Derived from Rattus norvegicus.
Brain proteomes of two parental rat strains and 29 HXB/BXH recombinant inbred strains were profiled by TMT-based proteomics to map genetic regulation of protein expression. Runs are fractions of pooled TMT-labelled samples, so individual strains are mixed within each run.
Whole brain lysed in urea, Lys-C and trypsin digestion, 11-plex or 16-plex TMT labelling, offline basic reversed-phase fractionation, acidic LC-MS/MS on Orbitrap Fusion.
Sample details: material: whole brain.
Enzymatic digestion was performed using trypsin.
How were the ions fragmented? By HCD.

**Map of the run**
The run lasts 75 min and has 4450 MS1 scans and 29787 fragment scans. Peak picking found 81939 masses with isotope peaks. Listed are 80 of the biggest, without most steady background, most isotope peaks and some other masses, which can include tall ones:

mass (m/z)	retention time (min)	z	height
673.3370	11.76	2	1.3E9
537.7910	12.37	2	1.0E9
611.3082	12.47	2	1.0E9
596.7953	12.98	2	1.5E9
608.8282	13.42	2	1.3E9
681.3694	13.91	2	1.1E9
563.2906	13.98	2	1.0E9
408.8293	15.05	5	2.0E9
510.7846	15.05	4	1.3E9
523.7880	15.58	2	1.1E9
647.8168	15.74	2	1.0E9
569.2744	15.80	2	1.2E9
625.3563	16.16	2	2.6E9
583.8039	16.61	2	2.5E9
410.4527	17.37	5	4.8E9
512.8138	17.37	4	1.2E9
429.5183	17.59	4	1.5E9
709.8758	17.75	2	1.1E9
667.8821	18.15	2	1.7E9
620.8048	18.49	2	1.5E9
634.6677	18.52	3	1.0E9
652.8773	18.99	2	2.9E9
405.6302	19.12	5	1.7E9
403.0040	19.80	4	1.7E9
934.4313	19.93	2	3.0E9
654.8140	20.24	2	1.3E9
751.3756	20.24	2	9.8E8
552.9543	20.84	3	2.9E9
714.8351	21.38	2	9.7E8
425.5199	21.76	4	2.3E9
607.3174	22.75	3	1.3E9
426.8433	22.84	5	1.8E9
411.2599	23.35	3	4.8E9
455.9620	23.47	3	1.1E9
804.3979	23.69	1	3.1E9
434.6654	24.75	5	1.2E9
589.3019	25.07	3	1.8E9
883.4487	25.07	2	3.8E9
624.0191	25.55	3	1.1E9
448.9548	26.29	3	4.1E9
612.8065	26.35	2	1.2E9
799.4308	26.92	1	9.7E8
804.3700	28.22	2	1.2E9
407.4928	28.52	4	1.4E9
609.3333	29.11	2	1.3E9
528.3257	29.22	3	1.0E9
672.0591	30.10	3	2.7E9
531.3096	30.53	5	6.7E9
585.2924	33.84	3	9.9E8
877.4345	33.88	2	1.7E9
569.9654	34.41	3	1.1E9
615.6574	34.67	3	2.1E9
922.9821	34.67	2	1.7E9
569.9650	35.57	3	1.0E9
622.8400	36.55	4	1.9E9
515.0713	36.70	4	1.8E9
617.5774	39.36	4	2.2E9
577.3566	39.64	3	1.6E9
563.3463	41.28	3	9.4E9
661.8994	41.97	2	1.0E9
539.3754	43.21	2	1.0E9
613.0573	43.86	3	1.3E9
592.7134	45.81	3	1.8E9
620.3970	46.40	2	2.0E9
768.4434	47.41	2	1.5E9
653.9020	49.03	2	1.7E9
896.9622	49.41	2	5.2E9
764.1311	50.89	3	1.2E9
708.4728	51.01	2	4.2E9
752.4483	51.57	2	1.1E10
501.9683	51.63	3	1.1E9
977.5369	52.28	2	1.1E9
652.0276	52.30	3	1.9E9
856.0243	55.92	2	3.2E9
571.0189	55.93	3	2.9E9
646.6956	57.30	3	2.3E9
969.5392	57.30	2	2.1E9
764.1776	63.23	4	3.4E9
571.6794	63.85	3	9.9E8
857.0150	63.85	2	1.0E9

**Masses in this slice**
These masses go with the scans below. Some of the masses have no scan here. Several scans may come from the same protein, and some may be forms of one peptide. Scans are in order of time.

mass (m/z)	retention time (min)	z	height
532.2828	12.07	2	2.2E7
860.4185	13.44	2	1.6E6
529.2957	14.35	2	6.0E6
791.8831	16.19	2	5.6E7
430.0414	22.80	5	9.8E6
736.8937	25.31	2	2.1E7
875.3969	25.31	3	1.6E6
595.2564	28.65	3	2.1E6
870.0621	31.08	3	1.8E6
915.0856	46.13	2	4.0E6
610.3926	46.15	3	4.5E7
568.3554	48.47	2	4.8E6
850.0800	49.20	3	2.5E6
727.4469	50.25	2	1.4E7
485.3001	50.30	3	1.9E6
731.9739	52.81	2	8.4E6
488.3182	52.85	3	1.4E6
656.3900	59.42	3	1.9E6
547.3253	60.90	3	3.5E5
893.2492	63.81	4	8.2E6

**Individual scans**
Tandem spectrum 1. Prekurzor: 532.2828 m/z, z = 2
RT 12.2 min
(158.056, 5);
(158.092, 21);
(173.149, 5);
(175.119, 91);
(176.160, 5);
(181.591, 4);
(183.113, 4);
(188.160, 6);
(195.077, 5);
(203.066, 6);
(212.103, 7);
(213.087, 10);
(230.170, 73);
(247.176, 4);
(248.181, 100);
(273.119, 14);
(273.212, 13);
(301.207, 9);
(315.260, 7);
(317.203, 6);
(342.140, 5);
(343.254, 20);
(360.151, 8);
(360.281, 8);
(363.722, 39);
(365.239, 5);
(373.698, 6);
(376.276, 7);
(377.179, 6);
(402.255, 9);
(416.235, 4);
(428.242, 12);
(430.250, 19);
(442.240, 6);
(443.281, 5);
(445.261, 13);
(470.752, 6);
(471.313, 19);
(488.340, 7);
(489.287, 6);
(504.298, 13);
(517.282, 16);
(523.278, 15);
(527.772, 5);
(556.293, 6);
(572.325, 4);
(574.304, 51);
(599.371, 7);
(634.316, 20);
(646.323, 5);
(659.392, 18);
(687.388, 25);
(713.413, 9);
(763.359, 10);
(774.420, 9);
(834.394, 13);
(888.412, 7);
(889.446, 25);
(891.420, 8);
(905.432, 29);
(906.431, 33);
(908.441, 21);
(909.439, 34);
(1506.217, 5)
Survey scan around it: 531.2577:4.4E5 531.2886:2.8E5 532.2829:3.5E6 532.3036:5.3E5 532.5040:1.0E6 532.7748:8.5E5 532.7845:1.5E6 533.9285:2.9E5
Ions assigned: y1-NH3 at 158.092, y1 at 175.119, cleaved tag at 230.170, y2-NH3 at 273.119, a1 at 273.212, b1 at 301.207, y3-NH3 at 360.151, y3 at 377.179, a2 at 402.255, b2 at 430.250, a3 at 489.287, b3 at 517.282, parent-H2O++ at 523.278, b4-H2O at 556.293, b4 at 574.304, y6 at 634.316, a5 at 659.392, b5 at 687.388, y7 at 763.359, b6 at 774.420, b7 at 889.446
Best hit: (tmt)-AESGLSDR [99%]
Source protein: Protein THEM6 (Them6, Q5XIE1)

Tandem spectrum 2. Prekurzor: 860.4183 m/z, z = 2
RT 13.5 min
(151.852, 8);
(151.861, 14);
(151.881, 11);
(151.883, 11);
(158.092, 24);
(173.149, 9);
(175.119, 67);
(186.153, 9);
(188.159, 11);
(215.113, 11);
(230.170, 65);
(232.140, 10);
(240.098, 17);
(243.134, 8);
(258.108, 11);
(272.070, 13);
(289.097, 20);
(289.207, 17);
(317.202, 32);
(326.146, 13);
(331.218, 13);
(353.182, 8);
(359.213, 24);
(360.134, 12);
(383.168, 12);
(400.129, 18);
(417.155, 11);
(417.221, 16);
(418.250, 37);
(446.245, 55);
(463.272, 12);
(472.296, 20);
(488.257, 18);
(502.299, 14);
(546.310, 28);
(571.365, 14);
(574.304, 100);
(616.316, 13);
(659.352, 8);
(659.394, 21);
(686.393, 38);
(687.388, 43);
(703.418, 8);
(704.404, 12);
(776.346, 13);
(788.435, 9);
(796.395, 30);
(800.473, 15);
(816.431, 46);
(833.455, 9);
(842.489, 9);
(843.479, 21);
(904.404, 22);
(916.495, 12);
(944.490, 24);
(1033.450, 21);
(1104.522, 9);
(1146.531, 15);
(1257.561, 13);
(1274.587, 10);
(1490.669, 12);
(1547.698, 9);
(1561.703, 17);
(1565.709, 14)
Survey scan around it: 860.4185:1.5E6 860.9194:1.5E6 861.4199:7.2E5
Ions assigned: y1-NH3 at 158.092, y1 at 175.119, y2-NH3 at 215.113, cleaved tag at 230.170, y2 at 232.140, int. EQ-H2O at 240.098, int. IE at 243.134, int. EQ at 258.108, int. QC(cam) at 289.097, a1 at 289.207, b1 at 317.202, int. C(cam)QA at 360.134, int. QC(cam)Q at 417.155, y4 at 417.221, a2 at 418.250, b2 at 446.245, y5 at 488.257, a3 at 546.310, b3 at 574.304, y6 at 616.316, a4 at 659.394, b4 at 687.388, y7 at 776.346, a5 at 788.435, b5 at 816.431, y8 at 904.404, a6 at 916.495, b6 at 944.490, y9 at 1033.450, b7 at 1104.522, y10 at 1146.531, y11-NH3 at 1257.561, y11 at 1274.587
Best hit: (tmt)-SEQIEQC(cam)QAGQGR [99%]
Source protein: Adhesion G protein-coupled receptor E2 (Adgre1, Q5Y4N8)

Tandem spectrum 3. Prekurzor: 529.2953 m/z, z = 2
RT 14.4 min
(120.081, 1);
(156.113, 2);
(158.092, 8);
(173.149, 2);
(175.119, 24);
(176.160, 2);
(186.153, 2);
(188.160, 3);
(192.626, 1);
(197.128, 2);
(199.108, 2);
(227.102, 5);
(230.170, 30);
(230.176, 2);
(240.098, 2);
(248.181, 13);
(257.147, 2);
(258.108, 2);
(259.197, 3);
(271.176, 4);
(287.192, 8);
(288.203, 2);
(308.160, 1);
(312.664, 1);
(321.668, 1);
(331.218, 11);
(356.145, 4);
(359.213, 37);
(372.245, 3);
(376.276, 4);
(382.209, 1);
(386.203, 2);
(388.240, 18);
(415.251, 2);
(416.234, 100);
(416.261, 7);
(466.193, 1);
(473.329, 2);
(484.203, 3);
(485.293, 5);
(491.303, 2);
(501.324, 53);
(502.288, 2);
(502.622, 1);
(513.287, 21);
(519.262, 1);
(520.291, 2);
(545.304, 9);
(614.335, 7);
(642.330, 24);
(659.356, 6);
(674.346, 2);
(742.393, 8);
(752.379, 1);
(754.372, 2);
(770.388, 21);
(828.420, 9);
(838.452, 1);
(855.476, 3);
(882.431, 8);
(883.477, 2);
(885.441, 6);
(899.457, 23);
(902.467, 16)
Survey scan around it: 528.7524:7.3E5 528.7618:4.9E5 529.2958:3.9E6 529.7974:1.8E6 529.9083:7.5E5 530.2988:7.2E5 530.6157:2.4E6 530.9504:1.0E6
Ions assigned: y1-NH3 at 158.092, y1 at 175.119, cleaved tag at 230.170, a1 at 259.197, y2-NH3 at 271.176, b1 at 287.192, y2 at 288.203, int. PEE at 356.145, y6++ at 386.203, y3 at 416.261, int. PEEQ at 484.203, a3 at 485.293, b3 at 513.287, parent-H2O++ at 520.291, y4 at 545.304, a4 at 614.335, b4 at 642.330, y5 at 674.346, a5 at 742.393, b5-H2O at 752.379, y6-NH3 at 754.372, b5 at 770.388, a6 at 855.476, b6 at 883.477
Best hit: (tmt)-GPEEQLR [99%]
Source protein: N-terminal asparagine amidase (Ntan1, A0ABK0L785)

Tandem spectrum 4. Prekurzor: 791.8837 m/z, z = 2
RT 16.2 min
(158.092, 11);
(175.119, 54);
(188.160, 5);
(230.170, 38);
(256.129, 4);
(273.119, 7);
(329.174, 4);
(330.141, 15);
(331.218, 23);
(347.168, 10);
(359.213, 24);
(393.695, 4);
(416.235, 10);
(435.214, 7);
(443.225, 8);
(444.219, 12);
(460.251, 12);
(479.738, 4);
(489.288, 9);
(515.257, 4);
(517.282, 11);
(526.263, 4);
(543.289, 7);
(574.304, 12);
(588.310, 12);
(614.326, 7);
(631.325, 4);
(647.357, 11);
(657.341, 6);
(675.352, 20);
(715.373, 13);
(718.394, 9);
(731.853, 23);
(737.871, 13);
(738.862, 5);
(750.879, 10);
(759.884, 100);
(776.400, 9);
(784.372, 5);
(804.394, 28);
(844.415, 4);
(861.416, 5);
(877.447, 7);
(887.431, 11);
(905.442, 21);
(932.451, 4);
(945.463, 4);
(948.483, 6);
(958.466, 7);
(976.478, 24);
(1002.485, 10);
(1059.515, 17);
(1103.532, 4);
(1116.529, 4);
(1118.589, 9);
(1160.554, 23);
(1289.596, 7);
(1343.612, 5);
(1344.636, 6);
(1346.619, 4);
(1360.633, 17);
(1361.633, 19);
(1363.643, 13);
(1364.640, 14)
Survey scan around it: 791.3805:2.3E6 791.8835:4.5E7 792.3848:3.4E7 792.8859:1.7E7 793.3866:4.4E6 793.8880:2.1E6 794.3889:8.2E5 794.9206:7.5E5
Ions assigned: y1-NH3 at 158.092, y1 at 175.119, cleaved tag at 230.170, y2-NH3 at 273.119, y3-NH3 at 330.141, a1 at 331.218, y3 at 347.168, b1 at 359.213, b2 at 416.235, y4-NH3 at 443.225, y4 at 460.251, a3 at 489.288, b3 at 517.282, y5-CH4SO at 543.289, b4 at 574.304, y6-CH4SO at 614.326, a5 at 647.357, b5-H2O at 657.341, b5 at 675.352, y7-CH4SO at 715.373, parent-CH4SO++ at 759.884, a6 at 776.400, b6 at 804.394, y8-CH4SO at 844.415, a7 at 877.447, b7-H2O at 887.431, b7 at 905.442, y9-CH4SO at 945.463, a8 at 948.483, b8-H2O at 958.466, b8 at 976.478, y10-CH4SO at 1002.485, b9-CH4SO at 1059.515, y11-CH4SO at 1103.532, y12-CH4SO at 1160.554
Best hit: (tmt)-EGTGTETAM(ox)IGDR [99%]
Source protein: Peptidyl-prolyl cis-trans isomerase FKBP4 (Fkbp4, Q9QVC8)

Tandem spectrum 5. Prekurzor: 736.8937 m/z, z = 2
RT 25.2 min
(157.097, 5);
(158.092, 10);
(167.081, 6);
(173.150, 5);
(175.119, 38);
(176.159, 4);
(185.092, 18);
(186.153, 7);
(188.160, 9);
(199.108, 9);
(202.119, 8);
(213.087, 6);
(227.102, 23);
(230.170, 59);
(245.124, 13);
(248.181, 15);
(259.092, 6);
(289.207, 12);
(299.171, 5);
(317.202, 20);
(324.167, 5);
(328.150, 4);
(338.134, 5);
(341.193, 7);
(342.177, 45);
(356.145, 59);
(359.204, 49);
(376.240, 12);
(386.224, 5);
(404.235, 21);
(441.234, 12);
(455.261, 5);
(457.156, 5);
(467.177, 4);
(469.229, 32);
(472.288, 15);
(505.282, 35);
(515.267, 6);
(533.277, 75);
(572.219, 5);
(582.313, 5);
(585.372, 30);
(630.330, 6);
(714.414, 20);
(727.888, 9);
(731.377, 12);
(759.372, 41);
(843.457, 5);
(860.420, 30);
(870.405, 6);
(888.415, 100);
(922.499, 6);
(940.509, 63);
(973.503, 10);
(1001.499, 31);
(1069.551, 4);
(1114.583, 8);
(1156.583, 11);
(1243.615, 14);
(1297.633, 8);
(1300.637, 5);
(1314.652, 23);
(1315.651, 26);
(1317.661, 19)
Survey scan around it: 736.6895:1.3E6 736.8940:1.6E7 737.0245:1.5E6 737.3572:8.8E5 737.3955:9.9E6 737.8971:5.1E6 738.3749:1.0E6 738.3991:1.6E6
Ions assigned: int. PS-CO at 157.097, y1-NH3 at 158.092, int. PS-H2O at 167.081, y1 at 175.119, int. PS at 185.092, int. EP-CO at 199.108, int. EP at 227.102, cleaved tag at 230.170, y2-NH3 at 245.124, int. EE at 259.092, a1 at 289.207, b1 at 317.202, int. EPE-H2O at 338.134, y3-H2O at 341.193, y3-NH3 at 342.177, int. EPE at 356.145, y3 at 359.204, a2 at 376.240, b2-H2O at 386.224, b2 at 404.235, y4-NH3 at 455.261, int. PEEI at 469.229, y4 at 472.288, a3 at 505.282, b3-H2O at 515.267, b3 at 533.277, int. PEEII at 582.313, y5 at 585.372, b4 at 630.330, y6 at 714.414, parent-H2O++ at 727.888, a5 at 731.377, b5 at 759.372, y7 at 843.457, a6 at 860.420, b6-H2O at 870.405, b6 at 888.415, y8-H2O at 922.499, y8 at 940.509, a7 at 973.503, b7 at 1001.499, y9 at 1069.551, b8 at 1114.583, y10 at 1156.583
Best hit: (tmt)-SSEPEEIIPSR [99%]
Source protein: Tyrosine--tRNA ligase, cytoplasmic (Yars1, Q4KM49)

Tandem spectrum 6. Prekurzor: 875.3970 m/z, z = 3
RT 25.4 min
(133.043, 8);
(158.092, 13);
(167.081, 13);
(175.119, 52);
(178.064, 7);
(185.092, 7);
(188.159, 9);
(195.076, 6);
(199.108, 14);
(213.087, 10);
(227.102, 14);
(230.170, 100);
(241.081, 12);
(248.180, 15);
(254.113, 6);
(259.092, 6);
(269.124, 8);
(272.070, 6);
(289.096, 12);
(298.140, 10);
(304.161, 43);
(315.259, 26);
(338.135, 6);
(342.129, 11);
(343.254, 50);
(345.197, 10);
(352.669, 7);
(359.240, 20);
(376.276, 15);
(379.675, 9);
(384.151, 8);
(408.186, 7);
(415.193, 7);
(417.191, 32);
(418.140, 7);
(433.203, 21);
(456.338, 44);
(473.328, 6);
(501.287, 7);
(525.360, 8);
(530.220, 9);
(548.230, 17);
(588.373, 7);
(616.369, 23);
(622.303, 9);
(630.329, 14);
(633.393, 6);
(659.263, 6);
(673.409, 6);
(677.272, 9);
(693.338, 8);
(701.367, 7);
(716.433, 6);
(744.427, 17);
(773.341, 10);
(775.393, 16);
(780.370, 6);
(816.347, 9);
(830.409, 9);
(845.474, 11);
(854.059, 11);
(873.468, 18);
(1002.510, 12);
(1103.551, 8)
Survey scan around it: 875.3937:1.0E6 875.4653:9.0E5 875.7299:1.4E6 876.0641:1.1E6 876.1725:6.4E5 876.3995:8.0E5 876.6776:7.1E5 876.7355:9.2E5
Ions assigned: immonium C(cam) at 133.043, y1-NH3 at 158.092, y1 at 175.119, int. TP at 199.108, int. PE at 227.102, cleaved tag at 230.170, int. EE-H2O at 241.081, int. EE at 259.092, int. C(cam)Q at 289.096, int. PEA at 298.140, y2 at 304.161, a1 at 315.259, b1 at 343.254, y5++ at 352.669, y6-H2O++ at 408.186, y3-H2O at 415.193, y6++ at 417.191, int. C(cam)QE at 418.140, y3 at 433.203, b2 at 456.338, y4-H2O at 530.220, y4 at 548.230, a3 at 588.373, b3 at 616.369, a4 at 716.433, b4 at 744.427, y6-NH3 at 816.347, a5 at 845.474, parent-CH4SO+++ at 854.059, b5 at 873.468, b6 at 1002.510, b7 at 1103.551
Best hit: (tmt)-LLC(cam)QEETPEAM(ox)EDERDEER [99%]
Source protein: U6 small nuclear RNA (adenine-(43)-N(6))-methyltransferase (Mettl16, D3Z9M1)

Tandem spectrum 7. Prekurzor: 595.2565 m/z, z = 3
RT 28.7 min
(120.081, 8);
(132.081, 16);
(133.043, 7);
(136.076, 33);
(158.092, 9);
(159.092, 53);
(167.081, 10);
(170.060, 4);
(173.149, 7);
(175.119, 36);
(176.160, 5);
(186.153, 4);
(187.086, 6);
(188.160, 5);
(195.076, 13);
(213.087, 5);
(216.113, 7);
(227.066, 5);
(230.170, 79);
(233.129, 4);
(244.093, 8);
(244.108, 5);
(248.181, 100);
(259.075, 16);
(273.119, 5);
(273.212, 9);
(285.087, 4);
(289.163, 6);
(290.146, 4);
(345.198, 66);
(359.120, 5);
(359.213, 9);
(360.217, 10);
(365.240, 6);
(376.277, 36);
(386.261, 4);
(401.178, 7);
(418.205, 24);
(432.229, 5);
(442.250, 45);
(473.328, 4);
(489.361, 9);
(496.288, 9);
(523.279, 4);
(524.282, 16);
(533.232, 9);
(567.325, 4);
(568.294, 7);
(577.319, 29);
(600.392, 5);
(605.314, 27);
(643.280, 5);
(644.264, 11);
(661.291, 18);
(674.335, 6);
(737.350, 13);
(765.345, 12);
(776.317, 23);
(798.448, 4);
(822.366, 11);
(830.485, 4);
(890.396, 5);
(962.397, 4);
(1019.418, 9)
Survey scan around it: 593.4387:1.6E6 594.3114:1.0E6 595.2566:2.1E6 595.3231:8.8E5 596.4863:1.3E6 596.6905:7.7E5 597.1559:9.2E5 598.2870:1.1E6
Ions assigned: immonium C(cam) at 133.043, immonium Y at 136.076, y1-NH3 at 158.092, immonium W at 159.092, y1 at 175.119, int. GW-CO at 216.113, cleaved tag at 230.170, int. DQ at 244.093, int. GW at 244.108, y2-NH3 at 273.119, y2 at 290.146, b1 at 345.198, int. DQD at 359.120, y3-NH3 at 401.178, y3 at 418.205, b2 at 442.250, y4 at 533.232, a3 at 577.319, b3 at 605.314, y5-H2O at 643.280, y5-NH3 at 644.264, y5 at 661.291, a4 at 737.350, b4 at 765.345, y6 at 776.317, b5 at 822.366, y7 at 962.397, y8 at 1019.418
Best hit: (tmt)-DPYC(cam)GWDQDQDR [99%]
Source protein: Semaphorin-7A (Sema7a, A6J4Y5)

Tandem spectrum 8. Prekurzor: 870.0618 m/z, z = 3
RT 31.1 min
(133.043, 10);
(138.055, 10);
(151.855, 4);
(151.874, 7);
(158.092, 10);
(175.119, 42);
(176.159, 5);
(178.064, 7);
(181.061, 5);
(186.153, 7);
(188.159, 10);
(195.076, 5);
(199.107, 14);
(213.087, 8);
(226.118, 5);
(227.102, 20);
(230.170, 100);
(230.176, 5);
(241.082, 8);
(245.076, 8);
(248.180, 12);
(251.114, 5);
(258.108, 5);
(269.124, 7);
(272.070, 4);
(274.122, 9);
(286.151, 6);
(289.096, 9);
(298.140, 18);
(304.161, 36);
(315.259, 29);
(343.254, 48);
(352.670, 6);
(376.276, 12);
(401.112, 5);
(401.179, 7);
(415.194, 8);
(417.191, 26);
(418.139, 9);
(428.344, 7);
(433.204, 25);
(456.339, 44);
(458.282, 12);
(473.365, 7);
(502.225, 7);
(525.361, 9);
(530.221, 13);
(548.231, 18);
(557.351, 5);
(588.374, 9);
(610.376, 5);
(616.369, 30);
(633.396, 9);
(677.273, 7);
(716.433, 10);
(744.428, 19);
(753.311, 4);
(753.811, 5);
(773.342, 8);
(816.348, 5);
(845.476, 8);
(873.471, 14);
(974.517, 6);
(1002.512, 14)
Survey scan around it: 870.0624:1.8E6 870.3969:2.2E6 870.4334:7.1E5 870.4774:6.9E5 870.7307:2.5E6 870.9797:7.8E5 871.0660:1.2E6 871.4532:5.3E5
Against scan 6, the neutral mass is about 16.01 Da lighter. Recurring here: that scan's b5, b6, y1, y2, y3, y4, y5++ and y6++.
Ions assigned: immonium C(cam) at 133.043, y1-NH3 at 158.092, y1 at 175.119, int. TP at 199.107, int. PE at 227.102, cleaved tag at 230.170, int. ED at 245.076, int. QE at 258.108, int. LC(cam) at 274.122, y2-H2O at 286.151, int. C(cam)Q at 289.096, int. PEA at 298.140, y2 at 304.161, a1 at 315.259, b1 at 343.254, y5++ at 352.670, int. DER at 401.179, y3-H2O at 415.194, y6++ at 417.191, int. C(cam)QE at 418.139, a2 at 428.344, y3 at 433.204, b2 at 456.339, y4-H2O at 530.221, y4 at 548.231, a3 at 588.374, b3 at 616.369, a4 at 716.433, b4 at 744.428, y12++ at 753.311, y12++ isotope at 753.811, y6-NH3 at 816.348, a5 at 845.476, b5 at 873.471, a6 at 974.517, b6 at 1002.512
Best hit: (tmt)-LLC(cam)QEETPEAMEDERDEER [99%]
Source protein: U6 small nuclear RNA (adenine-(43)-N(6))-methyltransferase (Mettl16, D3Z9M1)

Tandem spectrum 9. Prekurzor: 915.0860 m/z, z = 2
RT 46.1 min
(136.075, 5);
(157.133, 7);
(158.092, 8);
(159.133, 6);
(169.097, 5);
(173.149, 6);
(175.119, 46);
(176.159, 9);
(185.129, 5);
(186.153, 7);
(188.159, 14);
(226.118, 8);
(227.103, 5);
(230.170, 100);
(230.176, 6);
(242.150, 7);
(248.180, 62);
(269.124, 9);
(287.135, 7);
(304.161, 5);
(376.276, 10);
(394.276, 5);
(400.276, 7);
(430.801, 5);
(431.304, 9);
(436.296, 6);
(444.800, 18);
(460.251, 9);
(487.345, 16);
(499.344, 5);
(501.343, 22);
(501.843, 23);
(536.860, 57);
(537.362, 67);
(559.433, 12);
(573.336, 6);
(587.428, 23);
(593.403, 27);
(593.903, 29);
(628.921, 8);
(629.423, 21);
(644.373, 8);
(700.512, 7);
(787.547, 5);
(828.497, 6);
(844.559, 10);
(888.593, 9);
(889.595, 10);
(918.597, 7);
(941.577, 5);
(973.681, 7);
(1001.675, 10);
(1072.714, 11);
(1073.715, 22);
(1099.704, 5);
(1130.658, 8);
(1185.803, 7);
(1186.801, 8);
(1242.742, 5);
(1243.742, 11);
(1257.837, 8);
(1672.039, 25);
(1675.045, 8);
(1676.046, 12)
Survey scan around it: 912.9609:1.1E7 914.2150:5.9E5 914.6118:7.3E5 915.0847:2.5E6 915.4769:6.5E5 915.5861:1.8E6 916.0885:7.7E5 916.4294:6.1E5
Ions assigned: y1-NH3 at 158.092, y1 at 175.119, cleaved tag at 230.170, int. ALG at 242.150, y2-NH3 at 287.135, y2 at 304.161, y4 at 460.251, b6++ at 536.860, b6++ isotope at 537.362, a1 at 559.433, y5 at 573.336, b1 at 587.428, b7++ at 593.403, b7++ isotope at 593.903, b8++ at 628.921, y6 at 644.373, b2 at 700.512, b3 at 787.547, y8 at 828.497, b4 at 888.593, b4 isotope at 889.595, y9 at 941.577, a5 at 973.681, b5 at 1001.675, b6 at 1072.714, b7 at 1185.803, b7 isotope at 1186.801, y12 at 1242.742
Best hit: (tmt)-K(tmt)LSTIALALGVER [99%]
Source protein: Protein phosphatase 2 scaffold subunit A alpha (Ppp2r1a, A0ABK0M661)

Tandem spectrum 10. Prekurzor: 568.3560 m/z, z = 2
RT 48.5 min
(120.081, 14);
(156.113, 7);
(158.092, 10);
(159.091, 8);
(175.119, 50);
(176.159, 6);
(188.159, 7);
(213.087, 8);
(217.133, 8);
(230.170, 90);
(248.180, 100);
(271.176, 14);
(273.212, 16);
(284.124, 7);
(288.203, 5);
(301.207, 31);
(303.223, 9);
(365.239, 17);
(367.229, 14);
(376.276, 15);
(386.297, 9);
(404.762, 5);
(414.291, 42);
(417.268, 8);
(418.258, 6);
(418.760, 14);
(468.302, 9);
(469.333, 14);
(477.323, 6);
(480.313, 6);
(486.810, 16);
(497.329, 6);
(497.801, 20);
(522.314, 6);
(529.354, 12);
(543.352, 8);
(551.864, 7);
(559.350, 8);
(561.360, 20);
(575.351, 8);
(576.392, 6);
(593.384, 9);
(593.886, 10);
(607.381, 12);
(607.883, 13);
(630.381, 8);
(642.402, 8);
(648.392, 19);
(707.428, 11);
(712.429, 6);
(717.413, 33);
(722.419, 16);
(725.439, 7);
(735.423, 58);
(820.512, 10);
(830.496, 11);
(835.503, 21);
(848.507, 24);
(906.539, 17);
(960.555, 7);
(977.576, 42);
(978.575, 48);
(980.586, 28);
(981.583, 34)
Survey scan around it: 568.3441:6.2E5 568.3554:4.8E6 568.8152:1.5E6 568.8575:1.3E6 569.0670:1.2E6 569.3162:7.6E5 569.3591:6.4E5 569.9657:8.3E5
Ions assigned: immonium F at 120.081, y1-NH3 at 158.092, y1 at 175.119, cleaved tag at 230.170, y2-NH3 at 271.176, a1 at 273.212, y2 at 288.203, b1 at 301.207, a2 at 386.297, b2 at 414.291, y7++ at 418.258, b3-H2O at 543.352, parent-H2O++ at 559.350, b3 at 561.360, y5 at 575.351, b4-H2O at 630.381, b4 at 648.392, a5 at 707.428, b5-H2O at 717.413, y6 at 722.419, b5 at 735.423, a6 at 820.512, b6-H2O at 830.496, y7 at 835.503, b6 at 848.507
Best hit: (tmt)-ALFSSLLR [99%]
Source protein: Mitochondrial potassium channel ATP-binding subunit (Abcb8, Q5RKI8)

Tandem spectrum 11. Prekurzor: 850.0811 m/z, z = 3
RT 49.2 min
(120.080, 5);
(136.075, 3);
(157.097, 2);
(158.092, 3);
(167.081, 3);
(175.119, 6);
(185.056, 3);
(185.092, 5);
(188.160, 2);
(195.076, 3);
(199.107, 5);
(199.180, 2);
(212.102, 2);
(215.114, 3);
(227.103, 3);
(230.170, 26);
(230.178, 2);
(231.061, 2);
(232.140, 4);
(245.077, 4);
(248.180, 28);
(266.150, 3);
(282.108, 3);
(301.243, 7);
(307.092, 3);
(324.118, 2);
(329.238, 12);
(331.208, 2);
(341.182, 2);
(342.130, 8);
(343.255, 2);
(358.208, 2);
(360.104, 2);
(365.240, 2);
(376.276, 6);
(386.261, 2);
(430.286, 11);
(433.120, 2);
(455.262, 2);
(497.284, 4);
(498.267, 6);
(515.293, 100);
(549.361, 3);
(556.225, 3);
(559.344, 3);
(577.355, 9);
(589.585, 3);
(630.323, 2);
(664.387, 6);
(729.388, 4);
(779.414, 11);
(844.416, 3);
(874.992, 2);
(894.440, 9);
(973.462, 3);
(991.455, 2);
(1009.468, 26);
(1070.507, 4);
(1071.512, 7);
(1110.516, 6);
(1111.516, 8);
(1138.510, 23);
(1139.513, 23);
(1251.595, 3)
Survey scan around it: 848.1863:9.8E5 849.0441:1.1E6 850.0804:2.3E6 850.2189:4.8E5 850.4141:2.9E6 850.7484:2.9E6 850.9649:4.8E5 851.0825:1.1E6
Ions assigned: immonium F at 120.080, int. VG at 157.097, y1-NH3 at 158.092, int. PS-H2O at 167.081, y1 at 175.119, int. PS at 185.092, int. PE-CO at 199.107, int. NP at 212.102, y2-NH3 at 215.114, int. PE at 227.103, cleaved tag at 230.170, int. DD at 231.061, y2 at 232.140, int. DE at 245.077, a1 at 301.243, int. PED-H2O at 324.118, b1 at 329.238, y3 at 331.208, int. PSVG at 341.182, int. PED at 342.130, int. DDE at 360.104, b2 at 430.286, int. SDDD at 433.120, y5-H2O at 497.284, y5-NH3 at 498.267, y5 at 515.293, a3 at 549.361, int. PEDVD at 556.225, b3-H2O at 559.344, b3 at 577.355, y6 at 630.323, b4 at 664.387, y7 at 729.388, b5 at 779.414, y8 at 844.416, b6 at 894.440, y9 at 973.462, b7-H2O at 991.455, b7 at 1009.468, y10 at 1070.507, a8 at 1110.516, a8 isotope at 1111.516, b8 at 1138.510, b8 isotope at 1139.513, b9 at 1251.595
Best hit: (tmt)-VTFSDDDEIINPEDVDPSVGR [99%]
Source protein: Nuclear inhibitor of protein phosphatase 1 (Ppp1r8, A0A0G2JWS4)

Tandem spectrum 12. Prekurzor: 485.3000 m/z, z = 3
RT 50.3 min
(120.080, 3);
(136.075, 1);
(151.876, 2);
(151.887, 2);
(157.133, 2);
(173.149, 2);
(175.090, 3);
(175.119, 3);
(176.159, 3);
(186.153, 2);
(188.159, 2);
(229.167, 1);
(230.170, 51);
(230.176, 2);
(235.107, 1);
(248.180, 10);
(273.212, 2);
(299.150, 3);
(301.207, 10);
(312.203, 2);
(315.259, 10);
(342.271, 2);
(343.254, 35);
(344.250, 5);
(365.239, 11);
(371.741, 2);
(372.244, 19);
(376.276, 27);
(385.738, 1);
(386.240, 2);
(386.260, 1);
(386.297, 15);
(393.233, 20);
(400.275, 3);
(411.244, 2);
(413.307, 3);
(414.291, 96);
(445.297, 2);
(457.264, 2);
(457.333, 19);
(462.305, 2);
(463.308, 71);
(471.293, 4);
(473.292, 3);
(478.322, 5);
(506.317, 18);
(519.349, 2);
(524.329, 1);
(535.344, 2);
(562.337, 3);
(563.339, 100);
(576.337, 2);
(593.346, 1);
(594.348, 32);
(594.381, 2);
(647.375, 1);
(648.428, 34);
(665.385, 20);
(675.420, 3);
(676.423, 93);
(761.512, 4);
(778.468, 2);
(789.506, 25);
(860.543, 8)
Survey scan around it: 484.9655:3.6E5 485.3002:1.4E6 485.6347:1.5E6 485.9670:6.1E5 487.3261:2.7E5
Ions assigned: immonium Y at 136.075, cleaved tag at 230.170, a1 at 365.239, y1 at 376.276, b1 at 393.233, y2-H2O at 445.297, y2 at 463.308, a2 at 478.322, b2 at 506.317, a3 at 535.344, b3 at 563.339, y3-H2O at 576.337, y3 at 594.348, y4-H2O at 647.375, a4 at 648.428, y4 at 665.385, b4 at 676.423, a5 at 761.512, y5 at 778.468, b5 at 789.506, b6 at 860.543
Best hit: (tmt)-YLGLLAMSK(tmt) [99%]
Source protein: AP-3 complex subunit delta-1 (Ap3d1, F7F0K5)

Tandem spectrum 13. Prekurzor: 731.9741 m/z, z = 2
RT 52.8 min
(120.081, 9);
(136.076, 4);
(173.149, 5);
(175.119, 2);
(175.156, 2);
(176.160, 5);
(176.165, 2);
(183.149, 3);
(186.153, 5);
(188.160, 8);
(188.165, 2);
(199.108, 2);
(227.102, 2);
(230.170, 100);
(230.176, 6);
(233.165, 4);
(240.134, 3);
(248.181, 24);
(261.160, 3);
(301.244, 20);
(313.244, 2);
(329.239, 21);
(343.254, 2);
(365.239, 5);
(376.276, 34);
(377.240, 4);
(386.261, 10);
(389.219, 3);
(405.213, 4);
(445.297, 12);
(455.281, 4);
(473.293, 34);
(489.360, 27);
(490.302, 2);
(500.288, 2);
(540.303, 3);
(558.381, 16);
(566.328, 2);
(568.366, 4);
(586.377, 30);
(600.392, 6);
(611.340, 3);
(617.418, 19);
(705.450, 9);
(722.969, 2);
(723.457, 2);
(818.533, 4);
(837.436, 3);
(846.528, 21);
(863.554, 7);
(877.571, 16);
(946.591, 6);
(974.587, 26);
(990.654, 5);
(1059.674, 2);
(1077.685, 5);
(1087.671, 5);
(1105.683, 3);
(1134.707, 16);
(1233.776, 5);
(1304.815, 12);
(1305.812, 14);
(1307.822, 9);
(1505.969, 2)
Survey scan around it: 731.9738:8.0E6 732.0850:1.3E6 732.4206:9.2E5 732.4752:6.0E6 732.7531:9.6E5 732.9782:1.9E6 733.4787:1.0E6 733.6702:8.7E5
Ions assigned: immonium F at 120.081, cleaved tag at 230.170, int. IF-CO at 233.165, int. IF at 261.160, a1 at 301.244, b1 at 329.239, y1 at 376.276, b2 at 386.261, int. FLQ at 389.219, int. GSIF at 405.213, a3 at 445.297, b3-H2O at 455.281, b3 at 473.293, y2 at 489.360, a4 at 558.381, b4-H2O at 568.366, b4 at 586.377, y3-NH3 at 600.392, y3 at 617.418, parent-H2O++ at 722.969, parent-NH3++ at 723.457, a6 at 818.533, b6 at 846.528, y5 at 877.571, a7 at 946.591, b7 at 974.587, y6 at 990.654, y7-H2O at 1059.674, y7 at 1077.685, b8 at 1087.671, y8 at 1134.707
Best hit: (tmt)-VGSIFLQLK(tmt) [99%]
Source protein: COMM domain containing 7 (Commd7, A0ABK0LV51)

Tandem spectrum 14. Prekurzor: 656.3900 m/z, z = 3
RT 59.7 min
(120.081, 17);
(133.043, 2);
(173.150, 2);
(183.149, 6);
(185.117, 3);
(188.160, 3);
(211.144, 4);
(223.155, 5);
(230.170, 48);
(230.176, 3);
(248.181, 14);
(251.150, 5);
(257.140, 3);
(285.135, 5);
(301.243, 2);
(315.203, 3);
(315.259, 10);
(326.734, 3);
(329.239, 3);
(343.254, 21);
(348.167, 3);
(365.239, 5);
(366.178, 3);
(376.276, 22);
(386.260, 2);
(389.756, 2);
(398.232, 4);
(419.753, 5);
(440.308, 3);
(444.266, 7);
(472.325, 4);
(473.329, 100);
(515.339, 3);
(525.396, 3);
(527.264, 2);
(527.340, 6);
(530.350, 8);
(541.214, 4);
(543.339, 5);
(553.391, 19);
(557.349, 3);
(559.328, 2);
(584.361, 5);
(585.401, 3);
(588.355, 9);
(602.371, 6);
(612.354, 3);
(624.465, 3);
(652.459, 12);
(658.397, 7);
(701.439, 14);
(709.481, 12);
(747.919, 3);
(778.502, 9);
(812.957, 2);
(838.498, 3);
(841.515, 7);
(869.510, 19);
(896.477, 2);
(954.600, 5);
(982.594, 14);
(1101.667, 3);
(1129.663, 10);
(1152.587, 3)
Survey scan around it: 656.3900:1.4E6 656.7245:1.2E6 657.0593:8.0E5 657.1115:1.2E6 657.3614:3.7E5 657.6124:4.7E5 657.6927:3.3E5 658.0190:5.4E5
Ions assigned: immonium F at 120.081, immonium C(cam) at 133.043, int. PL-CO at 183.149, int. PL at 211.144, int. HL-CO at 223.155, cleaved tag at 230.170, int. HL at 251.150, int. FH-CO at 257.140, int. FH at 285.135, a1 at 315.259, b1 at 343.254, int. HLD at 366.178, y1 at 376.276, y5++ at 419.753, b2 at 440.308, y2 at 473.329, a3 at 525.396, int. PLVGC(cam) at 527.264, b3 at 553.391, y3 at 588.355, a4 at 624.465, b4 at 652.459, y4 at 701.439, b5 at 709.481, b11++ at 747.919, y12++ at 812.957, y5 at 838.498, a6 at 841.515, b6 at 869.510, a7 at 954.600, b7 at 982.594, a8 at 1101.667, b8 at 1129.663
Best hit: (tmt)-LPLVGC(cam)LFHLDPK(tmt) [99%]
Source protein: Cytochrome P450 2J3 (Cyp2j3, P51590)

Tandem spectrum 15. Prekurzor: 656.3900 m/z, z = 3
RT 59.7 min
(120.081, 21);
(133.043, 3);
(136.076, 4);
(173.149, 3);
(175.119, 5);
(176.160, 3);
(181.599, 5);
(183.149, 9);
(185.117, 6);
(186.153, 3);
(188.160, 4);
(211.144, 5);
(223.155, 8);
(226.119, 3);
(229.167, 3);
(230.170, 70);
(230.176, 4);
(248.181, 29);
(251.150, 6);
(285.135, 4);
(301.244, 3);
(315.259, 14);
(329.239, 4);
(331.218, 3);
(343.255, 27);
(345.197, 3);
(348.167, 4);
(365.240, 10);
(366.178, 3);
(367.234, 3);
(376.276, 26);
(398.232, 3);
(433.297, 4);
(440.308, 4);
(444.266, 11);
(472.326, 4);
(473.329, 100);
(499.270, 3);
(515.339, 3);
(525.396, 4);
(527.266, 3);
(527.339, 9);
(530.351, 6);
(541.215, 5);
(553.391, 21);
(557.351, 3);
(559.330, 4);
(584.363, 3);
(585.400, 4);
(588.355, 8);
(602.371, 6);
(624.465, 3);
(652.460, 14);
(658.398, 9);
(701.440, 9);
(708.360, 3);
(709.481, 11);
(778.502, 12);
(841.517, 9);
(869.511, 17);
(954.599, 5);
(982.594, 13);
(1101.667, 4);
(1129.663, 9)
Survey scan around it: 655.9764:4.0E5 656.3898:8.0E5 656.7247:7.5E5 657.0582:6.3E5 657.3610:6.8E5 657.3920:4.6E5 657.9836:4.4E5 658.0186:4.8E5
Same precursor as scan 14 and at about the same time. Recurring here: scan 14's b5, b6, b7, b8, y1, y2, y3 and y4.
Ions assigned: immonium F at 120.081, immonium C(cam) at 133.043, int. PL-CO at 183.149, int. PL at 211.144, int. HL-CO at 223.155, cleaved tag at 230.170, int. HL at 251.150, int. FH at 285.135, a1 at 315.259, b1 at 343.255, int. HLD at 366.178, int. PLVG at 367.234, y1 at 376.276, b2 at 440.308, y2 at 473.329, a3 at 525.396, int. PLVGC(cam) at 527.266, b3 at 553.391, y3 at 588.355, a4 at 624.465, b4 at 652.460, y4 at 701.440, b5 at 709.481, a6 at 841.517, b6 at 869.511, a7 at 954.599, b7 at 982.594, a8 at 1101.667, b8 at 1129.663
Best hit: (tmt)-LPLVGC(cam)LFHLDPK(tmt) [99%]
Source protein: Cytochrome P450 2J3 (Cyp2j3, P51590)

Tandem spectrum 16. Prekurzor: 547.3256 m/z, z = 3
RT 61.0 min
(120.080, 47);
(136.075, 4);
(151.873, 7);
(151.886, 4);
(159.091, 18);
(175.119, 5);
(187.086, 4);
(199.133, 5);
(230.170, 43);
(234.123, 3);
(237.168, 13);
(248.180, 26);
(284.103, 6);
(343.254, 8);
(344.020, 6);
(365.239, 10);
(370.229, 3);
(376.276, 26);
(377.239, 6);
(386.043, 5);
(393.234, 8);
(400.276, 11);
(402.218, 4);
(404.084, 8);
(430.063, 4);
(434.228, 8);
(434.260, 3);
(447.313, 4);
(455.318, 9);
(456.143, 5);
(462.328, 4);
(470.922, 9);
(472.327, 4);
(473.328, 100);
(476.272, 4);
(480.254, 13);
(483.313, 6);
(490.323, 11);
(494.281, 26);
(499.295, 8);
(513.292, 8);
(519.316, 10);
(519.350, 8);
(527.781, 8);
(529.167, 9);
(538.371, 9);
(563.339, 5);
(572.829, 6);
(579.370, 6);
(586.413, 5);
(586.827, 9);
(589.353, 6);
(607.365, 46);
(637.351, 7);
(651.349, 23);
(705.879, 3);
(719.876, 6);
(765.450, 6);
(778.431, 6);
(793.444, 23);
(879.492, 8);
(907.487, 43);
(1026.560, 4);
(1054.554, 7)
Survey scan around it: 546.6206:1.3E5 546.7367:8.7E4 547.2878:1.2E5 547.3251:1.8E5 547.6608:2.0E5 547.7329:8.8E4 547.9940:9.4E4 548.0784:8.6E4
Ions assigned: immonium F at 120.080, immonium Y at 136.075, immonium W at 159.091, cleaved tag at 230.170, y2++ at 237.168, a1 at 365.239, y1 at 376.276, b1 at 393.234, y2-H2O at 455.318, y2 at 473.328, b2-H2O at 476.272, b2 at 494.281, a3 at 579.370, y3 at 586.413, b3-H2O at 589.353, b3 at 607.365, a4 at 765.450, b4 at 793.444, a5 at 879.492, b5 at 907.487, a6 at 1026.560, b6 at 1054.554
Best hit: (tmt)-YTLWNFLPK(tmt) [99%]
Source protein: Phospholipid-transporting ATPase (Atp11c, D3ZFC5)

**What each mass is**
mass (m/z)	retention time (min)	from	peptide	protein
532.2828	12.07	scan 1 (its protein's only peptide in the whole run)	(tmt)-AESGLSDR	Them6 (rests on one peptide)
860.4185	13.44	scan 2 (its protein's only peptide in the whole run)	(tmt)-SEQIEQC(cam)QAGQGR	Adgre1 (rests on one peptide)
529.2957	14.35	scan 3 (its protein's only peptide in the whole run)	(tmt)-GPEEQLR	Ntan1 (rests on one peptide)
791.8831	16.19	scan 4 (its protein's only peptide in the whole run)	(tmt)-EGTGTETAM(ox)IGDR	Fkbp4 (rests on one peptide)
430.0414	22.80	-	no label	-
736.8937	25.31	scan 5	(tmt)-SSEPEEIIPSR	Yars1
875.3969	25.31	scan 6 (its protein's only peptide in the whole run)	(tmt)-LLC(cam)QEETPEAM(ox)EDERDEER	Mettl16 (rests on one peptide)
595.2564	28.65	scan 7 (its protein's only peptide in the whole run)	(tmt)-DPYC(cam)GWDQDQDR	Sema7a (rests on one peptide)
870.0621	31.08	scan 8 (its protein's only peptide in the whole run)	(tmt)-LLC(cam)QEETPEAMEDERDEER	Mettl16 (rests on one peptide)
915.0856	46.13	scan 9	(tmt)-K(tmt)LSTIALALGVER	Ppp2r1a
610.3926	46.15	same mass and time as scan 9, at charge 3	(tmt)-K(tmt)LSTIALALGVER	Ppp2r1a
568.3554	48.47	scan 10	(tmt)-ALFSSLLR	Abcb8
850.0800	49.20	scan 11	(tmt)-VTFSDDDEIINPEDVDPSVGR	Ppp1r8
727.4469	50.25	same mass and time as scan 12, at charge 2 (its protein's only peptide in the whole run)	(tmt)-YLGLLAMSK(tmt)	Ap3d1 (rests on one peptide)
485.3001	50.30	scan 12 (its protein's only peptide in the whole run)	(tmt)-YLGLLAMSK(tmt)	Ap3d1 (rests on one peptide)
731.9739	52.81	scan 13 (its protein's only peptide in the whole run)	(tmt)-VGSIFLQLK(tmt)	Commd7 (rests on one peptide)
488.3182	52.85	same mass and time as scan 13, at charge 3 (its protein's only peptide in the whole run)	(tmt)-VGSIFLQLK(tmt)	Commd7 (rests on one peptide)
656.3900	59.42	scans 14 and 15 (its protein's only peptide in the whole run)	(tmt)-LPLVGC(cam)LFHLDPK(tmt)	Cyp2j3 (rests on one peptide)
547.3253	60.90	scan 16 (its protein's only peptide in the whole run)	(tmt)-YTLWNFLPK(tmt)	Atp11c (rests on one peptide)
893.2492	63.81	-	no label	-